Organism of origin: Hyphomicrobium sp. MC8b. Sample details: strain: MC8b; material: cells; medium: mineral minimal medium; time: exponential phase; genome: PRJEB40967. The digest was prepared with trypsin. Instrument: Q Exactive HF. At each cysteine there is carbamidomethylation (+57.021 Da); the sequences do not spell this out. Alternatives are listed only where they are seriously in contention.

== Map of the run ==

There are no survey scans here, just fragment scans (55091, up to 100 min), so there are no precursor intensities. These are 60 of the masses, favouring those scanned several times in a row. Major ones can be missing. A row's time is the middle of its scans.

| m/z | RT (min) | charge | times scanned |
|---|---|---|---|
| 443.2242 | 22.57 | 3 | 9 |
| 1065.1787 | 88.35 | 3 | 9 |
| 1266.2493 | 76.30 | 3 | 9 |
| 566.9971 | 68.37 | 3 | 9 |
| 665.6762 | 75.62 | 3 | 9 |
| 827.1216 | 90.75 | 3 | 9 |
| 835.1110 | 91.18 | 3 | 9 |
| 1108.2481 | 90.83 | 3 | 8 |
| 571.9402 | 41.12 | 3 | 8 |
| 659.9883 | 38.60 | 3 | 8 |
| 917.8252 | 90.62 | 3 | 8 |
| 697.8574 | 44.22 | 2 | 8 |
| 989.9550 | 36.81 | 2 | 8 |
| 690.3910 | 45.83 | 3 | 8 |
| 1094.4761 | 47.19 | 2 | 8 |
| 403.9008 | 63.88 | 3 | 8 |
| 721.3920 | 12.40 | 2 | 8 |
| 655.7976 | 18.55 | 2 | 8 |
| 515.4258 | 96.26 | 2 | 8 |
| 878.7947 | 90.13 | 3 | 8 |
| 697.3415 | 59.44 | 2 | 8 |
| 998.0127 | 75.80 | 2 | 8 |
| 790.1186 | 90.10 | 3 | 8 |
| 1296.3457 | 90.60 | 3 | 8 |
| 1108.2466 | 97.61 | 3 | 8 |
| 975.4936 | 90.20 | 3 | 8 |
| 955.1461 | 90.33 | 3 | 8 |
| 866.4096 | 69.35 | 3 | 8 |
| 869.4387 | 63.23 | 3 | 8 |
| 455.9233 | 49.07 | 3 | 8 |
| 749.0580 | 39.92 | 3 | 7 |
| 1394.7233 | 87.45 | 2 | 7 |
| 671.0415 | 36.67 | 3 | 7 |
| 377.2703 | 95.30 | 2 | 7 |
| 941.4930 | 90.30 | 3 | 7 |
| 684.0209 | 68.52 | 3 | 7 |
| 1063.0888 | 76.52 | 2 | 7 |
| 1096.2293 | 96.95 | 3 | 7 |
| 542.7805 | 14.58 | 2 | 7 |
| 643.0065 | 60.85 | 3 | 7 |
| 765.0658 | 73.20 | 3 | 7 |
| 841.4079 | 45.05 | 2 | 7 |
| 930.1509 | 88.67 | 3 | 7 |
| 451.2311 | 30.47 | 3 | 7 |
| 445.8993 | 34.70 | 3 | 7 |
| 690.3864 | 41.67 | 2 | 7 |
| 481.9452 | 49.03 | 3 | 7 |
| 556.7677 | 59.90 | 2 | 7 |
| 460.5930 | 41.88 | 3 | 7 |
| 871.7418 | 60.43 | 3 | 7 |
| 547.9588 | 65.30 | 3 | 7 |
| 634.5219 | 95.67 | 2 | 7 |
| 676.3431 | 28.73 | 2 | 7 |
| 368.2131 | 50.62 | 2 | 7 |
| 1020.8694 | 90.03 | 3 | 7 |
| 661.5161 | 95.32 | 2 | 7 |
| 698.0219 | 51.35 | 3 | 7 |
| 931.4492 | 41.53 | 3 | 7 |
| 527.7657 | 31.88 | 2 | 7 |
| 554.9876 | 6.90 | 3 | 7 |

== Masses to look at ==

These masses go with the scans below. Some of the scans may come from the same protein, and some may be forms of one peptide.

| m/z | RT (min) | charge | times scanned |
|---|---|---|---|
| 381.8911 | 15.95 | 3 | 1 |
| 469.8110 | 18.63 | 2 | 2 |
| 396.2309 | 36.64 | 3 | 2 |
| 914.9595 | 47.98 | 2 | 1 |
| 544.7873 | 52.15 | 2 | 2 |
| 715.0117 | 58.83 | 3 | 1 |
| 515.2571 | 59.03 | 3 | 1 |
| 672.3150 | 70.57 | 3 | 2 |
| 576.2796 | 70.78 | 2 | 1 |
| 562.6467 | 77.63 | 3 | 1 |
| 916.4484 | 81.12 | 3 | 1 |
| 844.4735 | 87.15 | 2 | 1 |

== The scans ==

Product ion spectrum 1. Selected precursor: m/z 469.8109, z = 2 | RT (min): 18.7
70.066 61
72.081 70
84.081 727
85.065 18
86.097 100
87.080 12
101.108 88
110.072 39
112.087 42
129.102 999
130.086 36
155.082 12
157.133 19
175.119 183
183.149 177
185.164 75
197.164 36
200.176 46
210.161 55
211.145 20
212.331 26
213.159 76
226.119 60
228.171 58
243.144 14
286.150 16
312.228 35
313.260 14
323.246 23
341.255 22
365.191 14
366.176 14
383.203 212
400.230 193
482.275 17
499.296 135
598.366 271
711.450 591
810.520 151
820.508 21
Ranking: {"KVIVVPQR": 0.99}
Source protein: Leucine--tRNA ligase (leuS, A0A1I7NSD5, Hyphomicrobium facile)
Fragment matches: 84.081 imm(K-NH3), 711.450 y6, 598.366 y5, 383.203 y3-NH3, 400.230 y3, 175.119 y1, 810.520 y7, 499.296 y4, 86.097 imm(L/I), 101.108 a1, 213.159 internal VI, 185.164 internal VI-CO, 72.081 imm(V), 70.066 imm(P), 226.119 internal PQ, 228.171 b2, 210.161 b2-H2O, 200.176 a2, 112.087 imm(R-NH3), 312.228 internal VIV, 323.246 b3-H2O, 341.255 b3, 211.145 b2-NH3, 482.275 y4-NH3, 286.150 y2-NH3, 313.260 a3

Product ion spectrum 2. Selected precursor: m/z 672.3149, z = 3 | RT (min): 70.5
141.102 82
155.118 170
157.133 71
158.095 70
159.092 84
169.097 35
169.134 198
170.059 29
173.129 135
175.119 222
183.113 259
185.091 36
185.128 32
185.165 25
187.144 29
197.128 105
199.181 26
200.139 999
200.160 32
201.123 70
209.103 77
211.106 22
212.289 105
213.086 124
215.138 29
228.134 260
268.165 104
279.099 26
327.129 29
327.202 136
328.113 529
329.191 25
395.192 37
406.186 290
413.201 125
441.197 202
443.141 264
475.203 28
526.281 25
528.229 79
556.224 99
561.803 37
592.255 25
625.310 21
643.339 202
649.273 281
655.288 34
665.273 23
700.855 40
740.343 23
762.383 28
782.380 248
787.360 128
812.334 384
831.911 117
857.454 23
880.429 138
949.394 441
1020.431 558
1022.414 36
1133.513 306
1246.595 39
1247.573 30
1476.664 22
Ranking: {"NLVDPDDIIAHYGADCAR": 0.99}
Source protein: Leucine--tRNA ligase (leuS, A0A1I7NSD5, Hyphomicrobium facile)
Fragment matches: 200.139 a2, 1020.431 y9, 328.113 internal DPD, 949.394 y8, 812.334 y7, 1133.513 y10, 406.186 y3, 649.273 y6, 443.141 internal DPDD, 228.134 b2, 175.119 y1, 441.197 internal PDDI, 327.202 b3, 787.360 y14^2, 213.086 internal DP, 209.103 internal AH, 157.133 internal IA-CO, 158.095 y1-NH3, 1246.595 y11, 185.091 internal DP-CO, 185.128 internal IA, 475.203 y8^2, 592.255 y5, 211.106 b2-NH3, 1476.664 y13

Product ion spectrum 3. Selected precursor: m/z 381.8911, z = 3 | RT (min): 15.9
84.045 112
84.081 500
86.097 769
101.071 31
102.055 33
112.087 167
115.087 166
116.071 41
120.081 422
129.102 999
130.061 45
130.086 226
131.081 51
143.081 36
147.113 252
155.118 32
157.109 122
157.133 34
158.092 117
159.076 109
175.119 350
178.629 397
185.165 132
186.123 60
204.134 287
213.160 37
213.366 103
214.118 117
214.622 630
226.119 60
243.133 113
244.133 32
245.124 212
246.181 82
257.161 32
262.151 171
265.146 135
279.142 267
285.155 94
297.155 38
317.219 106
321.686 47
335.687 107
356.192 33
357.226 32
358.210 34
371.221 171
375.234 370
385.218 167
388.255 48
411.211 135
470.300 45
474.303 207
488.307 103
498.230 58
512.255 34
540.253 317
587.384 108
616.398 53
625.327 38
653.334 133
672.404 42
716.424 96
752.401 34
Ranking: {"RRDELVISR": 0.99}
Source protein: Leucine--tRNA ligase (leuS, A0A1I7NSD5, Hyphomicrobium facile)
Fragment matches: 86.097 imm(L/I), 214.622 b3^2, 375.234 y3, 175.119 y1, 540.253 b4-NH3, 279.142 b4^2, 245.124 y2-NH3, 474.303 y4, 262.151 y2, 385.218 b6^2, 112.087 imm(R-NH3), 411.211 b3-NH3, 653.334 b5-NH3, 185.165 internal LV-CO, 157.109 b2^2, 158.092 y1-NH3, 243.133 internal EL, 84.045 imm(E-H2O), 587.384 y5, 335.687 b5^2, 716.424 y6, 213.160 internal LV, 752.401 b6-NH3, 358.210 y3-NH3, 102.055 imm(E), 357.226 y3-H2O

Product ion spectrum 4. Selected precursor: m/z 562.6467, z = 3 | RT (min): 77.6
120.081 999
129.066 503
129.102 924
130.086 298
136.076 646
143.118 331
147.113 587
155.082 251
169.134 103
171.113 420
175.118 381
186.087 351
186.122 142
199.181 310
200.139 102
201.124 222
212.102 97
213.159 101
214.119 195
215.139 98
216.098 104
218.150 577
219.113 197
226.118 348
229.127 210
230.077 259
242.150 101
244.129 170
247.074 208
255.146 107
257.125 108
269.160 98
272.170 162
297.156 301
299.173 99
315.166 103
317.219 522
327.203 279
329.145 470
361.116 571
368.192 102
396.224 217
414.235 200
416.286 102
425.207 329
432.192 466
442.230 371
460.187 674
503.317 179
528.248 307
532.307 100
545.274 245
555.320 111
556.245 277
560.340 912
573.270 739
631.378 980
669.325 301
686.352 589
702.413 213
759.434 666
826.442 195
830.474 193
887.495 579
Ranking: {"MDNVLIIGAGAAGSVVAK": 0.99}
Fragment matches: 631.378 y7, 129.102 y1-H2O, 560.340 y6, 573.270 b5, 460.187 b4, 759.434 y9, 686.352 b6, 147.113 y1, 887.495 y11, 218.150 y2, 361.116 b3, 317.219 y3, 129.066 internal GA, 329.145 internal DNV, 432.192 a4, 171.113 internal IG, 442.230 internal DNVL, 186.087 internal GAG, 226.118 internal GSV-H2O, 143.118 internal IG-CO, 669.325 b6-NH3, 130.086 y1-NH3, 327.203 internal NVL, 556.245 b5-NH3, 230.077 internal DN, 545.274 a5, 201.124 y2-NH3, 702.413 y8, 247.074 b2, 214.119 internal NV, 830.474 y10, 503.317 y5, 244.129 internal GSV, 186.122 internal NV-CO, 257.125 internal GAGA, 216.098 internal AGS, 315.166 internal AGSV, 416.286 y4, 200.139 y2-H2O, 242.150 internal IGA, 213.159 internal VL, 299.173 internal IGAG

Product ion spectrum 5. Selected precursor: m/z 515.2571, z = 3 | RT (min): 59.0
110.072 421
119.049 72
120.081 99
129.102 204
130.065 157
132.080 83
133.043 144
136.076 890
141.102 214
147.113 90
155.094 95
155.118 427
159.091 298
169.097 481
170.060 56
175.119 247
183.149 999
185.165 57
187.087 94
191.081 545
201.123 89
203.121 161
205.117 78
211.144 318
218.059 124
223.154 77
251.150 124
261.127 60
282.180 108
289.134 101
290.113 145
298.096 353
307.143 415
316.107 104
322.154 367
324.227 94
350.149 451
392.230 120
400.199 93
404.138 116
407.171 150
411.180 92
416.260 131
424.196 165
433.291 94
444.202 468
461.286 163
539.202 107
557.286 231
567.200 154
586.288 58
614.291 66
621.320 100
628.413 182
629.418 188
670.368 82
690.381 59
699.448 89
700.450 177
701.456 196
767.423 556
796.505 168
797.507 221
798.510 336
Ranking: {"YWGCPIPIIHCK": 0.99}
Source protein: Leucine--tRNA ligase (leuS, A0A1I7NSD5, Hyphomicrobium facile)
Fragment matches: 136.076 imm(Y), 767.423 y6, 444.202 y3, 350.149 b2, 110.072 imm(H), 307.143 y2, 322.154 a2, 159.091 imm(W), 557.286 y4, 129.102 y1-H2O, 461.286 internal PIIH, 567.200 b4, 407.171 b3, 290.113 y2-NH3, 133.043 imm(C(cam)), 404.138 internal WGC, 289.134 y2-H2O, 621.320 internal PIIHC, 324.227 internal IPI, 411.180 internal IHC, 147.113 y1, 670.368 y5

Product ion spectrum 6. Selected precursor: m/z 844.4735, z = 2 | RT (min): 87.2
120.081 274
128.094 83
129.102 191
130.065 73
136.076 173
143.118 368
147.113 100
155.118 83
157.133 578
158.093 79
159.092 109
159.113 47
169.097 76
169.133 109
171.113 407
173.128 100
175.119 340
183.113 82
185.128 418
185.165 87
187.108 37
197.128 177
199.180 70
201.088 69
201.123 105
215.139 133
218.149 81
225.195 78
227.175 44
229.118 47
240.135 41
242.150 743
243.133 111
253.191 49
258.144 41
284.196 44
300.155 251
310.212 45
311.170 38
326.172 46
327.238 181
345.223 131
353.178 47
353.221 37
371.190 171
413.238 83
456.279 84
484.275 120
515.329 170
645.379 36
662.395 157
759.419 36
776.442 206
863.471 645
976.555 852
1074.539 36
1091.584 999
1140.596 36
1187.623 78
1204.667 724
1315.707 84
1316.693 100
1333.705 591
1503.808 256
Ranking: no peptide assigned

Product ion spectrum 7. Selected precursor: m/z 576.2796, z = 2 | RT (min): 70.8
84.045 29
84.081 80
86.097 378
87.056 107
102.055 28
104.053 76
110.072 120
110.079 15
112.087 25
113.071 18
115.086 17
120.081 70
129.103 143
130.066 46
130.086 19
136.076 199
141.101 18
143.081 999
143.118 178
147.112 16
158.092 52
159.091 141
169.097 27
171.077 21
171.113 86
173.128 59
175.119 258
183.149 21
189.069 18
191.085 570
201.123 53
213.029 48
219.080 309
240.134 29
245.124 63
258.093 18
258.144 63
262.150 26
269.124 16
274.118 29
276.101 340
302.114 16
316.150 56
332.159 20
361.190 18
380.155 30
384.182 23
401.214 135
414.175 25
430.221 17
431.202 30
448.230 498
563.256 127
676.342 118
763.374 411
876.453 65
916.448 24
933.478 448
Ranking: {"SMGLSLDWSR": 0.99}
Source protein: Leucine--tRNA ligase (leuS, A0A1I7NSD5, Hyphomicrobium facile)
Fragment matches: 191.085 a2, 448.230 y3, 933.478 y8, 763.374 y6, 86.097 imm(L/I), 276.101 b3, 219.080 b2, 175.119 y1, 143.118 internal GL-CO, 159.091 imm(W), 563.256 y4, 676.342 y5, 171.113 internal GL, 104.053 imm(M), 876.453 y7, 245.124 y2-NH3, 258.144 internal GLS, 173.128 internal LS-CO, 316.150 internal SLD, 201.123 internal LS, 158.092 y1-NH3, 431.202 y3-NH3, 274.118 internal WS, 240.134 internal GLS-H2O, 262.150 y2, 112.087 imm(R-NH3), 916.448 y8-NH3, 189.069 internal MG, 258.093 b3-H2O, 430.221 y3-H2O, 302.114 internal DW

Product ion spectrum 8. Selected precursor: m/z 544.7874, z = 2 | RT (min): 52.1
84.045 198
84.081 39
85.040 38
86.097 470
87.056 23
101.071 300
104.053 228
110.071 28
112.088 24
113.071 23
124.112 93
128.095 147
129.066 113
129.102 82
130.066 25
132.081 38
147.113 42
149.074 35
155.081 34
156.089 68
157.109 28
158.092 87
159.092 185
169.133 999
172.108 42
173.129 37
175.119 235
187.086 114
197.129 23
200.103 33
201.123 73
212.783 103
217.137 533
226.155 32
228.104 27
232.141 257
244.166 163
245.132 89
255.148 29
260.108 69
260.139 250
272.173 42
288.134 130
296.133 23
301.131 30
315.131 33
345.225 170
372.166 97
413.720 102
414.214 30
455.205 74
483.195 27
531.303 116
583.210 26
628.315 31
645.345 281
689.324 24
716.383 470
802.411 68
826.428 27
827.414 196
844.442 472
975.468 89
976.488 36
Ranking: {"LMQANWIGR": 0.99}
Source protein: Leucine--tRNA ligase (leuS, A0A1I7NSD5, Hyphomicrobium facile)
Fragment matches: 217.137 a2, 844.442 y7, 86.097 imm(L/I), 716.383 y6, 101.071 imm(Q), 645.345 y5, 232.141 y2, 175.119 y1, 104.053 imm(M), 84.045 imm(Q-NH3), 827.414 y7-NH3, 159.092 imm(W), 345.225 y3, 531.303 y4, 372.166 internal ANW, 245.132 b2, 158.092 y1-NH3, 260.108 internal MQ, 172.108 internal QA-CO, 200.103 internal QA, 628.315 y5-NH3, 414.214 y7-NH3^2, 301.131 internal NW, 157.109 y1-H2O, 112.088 imm(R-NH3), 87.056 imm(N)

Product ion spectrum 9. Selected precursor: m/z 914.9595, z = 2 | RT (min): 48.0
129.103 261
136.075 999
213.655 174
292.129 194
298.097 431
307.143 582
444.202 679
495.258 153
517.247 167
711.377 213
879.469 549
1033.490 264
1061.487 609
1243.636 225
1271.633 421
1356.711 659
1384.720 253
Ranking: {"QRYWGCPIPIIHCK selected as M+1": 0.85}
Source protein: Leucine--tRNA ligase (leuS, A0A1I7NSD5, Hyphomicrobium facile)
Fragment matches: 136.075 imm(Y), 444.202 y3, 1061.487 b8, 307.143 y2, 298.097 internal HC, 1271.633 b10, 129.103 y1-H2O, 1384.720 b11, 1243.636 a10

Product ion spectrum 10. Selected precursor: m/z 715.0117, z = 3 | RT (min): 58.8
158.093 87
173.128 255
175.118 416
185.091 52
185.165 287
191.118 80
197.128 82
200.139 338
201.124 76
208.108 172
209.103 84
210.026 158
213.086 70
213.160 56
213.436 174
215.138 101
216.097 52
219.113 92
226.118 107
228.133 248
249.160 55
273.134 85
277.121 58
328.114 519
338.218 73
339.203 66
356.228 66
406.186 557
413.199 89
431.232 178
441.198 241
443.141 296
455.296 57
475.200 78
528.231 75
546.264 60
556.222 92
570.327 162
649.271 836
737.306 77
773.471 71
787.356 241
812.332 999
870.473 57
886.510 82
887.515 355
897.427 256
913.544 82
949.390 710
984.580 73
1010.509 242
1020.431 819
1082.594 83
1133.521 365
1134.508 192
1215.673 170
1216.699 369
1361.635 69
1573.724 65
Compared with scan 2, the neutral mass is about 128.09 Da heavier. Recurring here: that scan's y3, y6, y7, y8, y8^2, y9, y10 and y14^2. Shifted by that mass: scan 2's b2 to 356.228 (b3 here), b3 to 455.296 (b4 here).
Ranking: {"KNLVDPDDIIAHYGADCAR": 0.99}
Source protein: Leucine--tRNA ligase (leuS, A0A1I7NSD5, Hyphomicrobium facile)
Fragment matches: 812.332 y7, 649.271 y6, 1020.431 y9, 949.390 y8, 406.186 y3, 328.114 internal DPD, 175.118 y1, 1133.521 y10, 200.139 internal NL-CO, 443.141 internal DPDD, 185.165 internal LV-CO, 897.427 b8, 228.133 internal NL, 1010.509 b9, 441.198 internal PDDI, 787.356 y14^2, 570.327 b5, 226.118 b2-NH3, 158.093 y1-NH3, 209.103 internal AH, 475.200 y8^2, 338.218 b3-H2O, 213.086 internal DP, 1361.635 y12, 356.228 b3, 339.203 b3-NH3, 455.296 b4, 213.160 internal LV, 185.091 internal DP-CO

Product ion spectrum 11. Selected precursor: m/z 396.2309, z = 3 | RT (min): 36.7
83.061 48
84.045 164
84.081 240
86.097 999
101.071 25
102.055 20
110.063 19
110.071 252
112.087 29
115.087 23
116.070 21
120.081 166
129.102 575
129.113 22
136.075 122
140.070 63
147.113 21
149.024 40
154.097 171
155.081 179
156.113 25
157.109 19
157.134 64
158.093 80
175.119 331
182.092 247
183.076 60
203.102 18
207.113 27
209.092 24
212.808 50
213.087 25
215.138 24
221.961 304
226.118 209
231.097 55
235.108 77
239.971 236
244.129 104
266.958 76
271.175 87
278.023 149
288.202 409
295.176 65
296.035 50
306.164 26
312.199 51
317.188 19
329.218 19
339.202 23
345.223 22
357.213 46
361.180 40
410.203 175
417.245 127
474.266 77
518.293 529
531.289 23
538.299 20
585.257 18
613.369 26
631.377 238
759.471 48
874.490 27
Ranking: {"QAIDKITELR": 0.99}
Source protein: Small-conductance mechanosensitive channel (SAMN04488557_2158, A0A1I7NH19, Hyphomicrobium facile)
Fragment matches: 86.097 imm(L/I), 518.293 y4, 288.202 y2, 175.119 y1, 182.092 b2-H2O, 84.081 imm(K-NH3), 631.377 y5, 410.203 b4-H2O, 84.045 imm(E-H2O), 417.245 y3, 244.129 internal DK, 271.175 y2-NH3, 158.093 y1-NH3, 295.176 b3-H2O, 183.076 b2-NH3, 231.097 internal TE, 759.471 y6, 357.213 internal IDK, 112.087 imm(R-NH3), 874.490 y7, 613.369 y5-H2O, 213.087 internal TE-H2O, 101.071 a1, 215.138 internal IT, 129.113 imm(R), 102.055 imm(E), 538.299 b5-H2O, 157.109 y1-H2O, 203.102 internal TE-CO

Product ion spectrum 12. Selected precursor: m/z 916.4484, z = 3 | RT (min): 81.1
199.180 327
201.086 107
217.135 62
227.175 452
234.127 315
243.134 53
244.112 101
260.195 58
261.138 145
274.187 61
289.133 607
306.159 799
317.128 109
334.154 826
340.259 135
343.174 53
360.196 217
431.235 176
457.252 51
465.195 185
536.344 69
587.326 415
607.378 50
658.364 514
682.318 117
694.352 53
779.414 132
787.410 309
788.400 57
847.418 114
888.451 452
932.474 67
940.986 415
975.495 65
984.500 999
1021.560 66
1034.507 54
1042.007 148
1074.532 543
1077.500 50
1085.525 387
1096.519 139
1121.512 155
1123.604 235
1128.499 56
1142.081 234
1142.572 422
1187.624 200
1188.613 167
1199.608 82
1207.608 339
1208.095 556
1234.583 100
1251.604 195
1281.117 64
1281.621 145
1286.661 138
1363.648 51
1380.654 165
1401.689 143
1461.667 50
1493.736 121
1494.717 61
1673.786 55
Ranking: {"WFMLSDSPPERDVIWTEAGVAGAGR": 0.99}
Source protein: Leucine--tRNA ligase (leuS, A0A1I7NSD5, Hyphomicrobium facile)
Fragment matches: 984.500 y19^2, 334.154 b2, 306.159 a2, 1074.532 y11, 658.364 y8, 888.451 y10, 587.326 y7, 940.986 y18^2, 1085.525 y21^2, 1207.608 y23^2, 787.410 y9, 1142.081 y22^2, 360.196 y4, 1187.624 y12, 465.195 b3, 431.235 y5, 1042.007 y20^2, 1281.621 y24^2+i, 1401.689 y14, 1286.661 y13, 779.414 y15^2, 201.086 internal EA, 932.474 y18-NH3^2, 975.495 y19-H2O^2, 1281.117 y24^2, 1673.786 b14, 343.174 y4-NH3, 694.352 internal PPERDV, 1461.667 b12

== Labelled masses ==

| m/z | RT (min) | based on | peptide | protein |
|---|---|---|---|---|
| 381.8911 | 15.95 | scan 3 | RRDELVISR | leuS |
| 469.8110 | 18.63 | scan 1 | KVIVVPQR | leuS |
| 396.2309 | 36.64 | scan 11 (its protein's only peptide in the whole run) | QAIDKITELR | Small-conductance mechanosensitive channel (A0A1I7NH19) (rests on one peptide) |
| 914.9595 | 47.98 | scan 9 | QRYWGCPIPIIHCK selected as M+1 | leuS |
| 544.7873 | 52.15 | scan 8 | LMQANWIGR | leuS |
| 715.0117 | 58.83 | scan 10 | KNLVDPDDIIAHYGADCAR | leuS |
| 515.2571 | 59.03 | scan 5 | YWGCPIPIIHCK | leuS |
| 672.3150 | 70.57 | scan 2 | NLVDPDDIIAHYGADCAR | leuS |
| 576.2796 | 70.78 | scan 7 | SMGLSLDWSR | leuS |
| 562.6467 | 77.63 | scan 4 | MDNVLIIGAGAAGSVVAK | - |
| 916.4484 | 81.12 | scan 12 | WFMLSDSPPERDVIWTEAGVAGAGR | leuS |
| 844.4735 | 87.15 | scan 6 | no label | - |

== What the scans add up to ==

- Scans 1, 2, 3, 5, 7, 8, 9, 10 and 12: 9 peptides of Leucine--tRNA ligase (leuS, A0A1I7NSD5, Hyphomicrobium facile). These scans cover residues 115-124, 219-227, 439-452, 639-682, 825-833 and 861-868 of its 874 residues.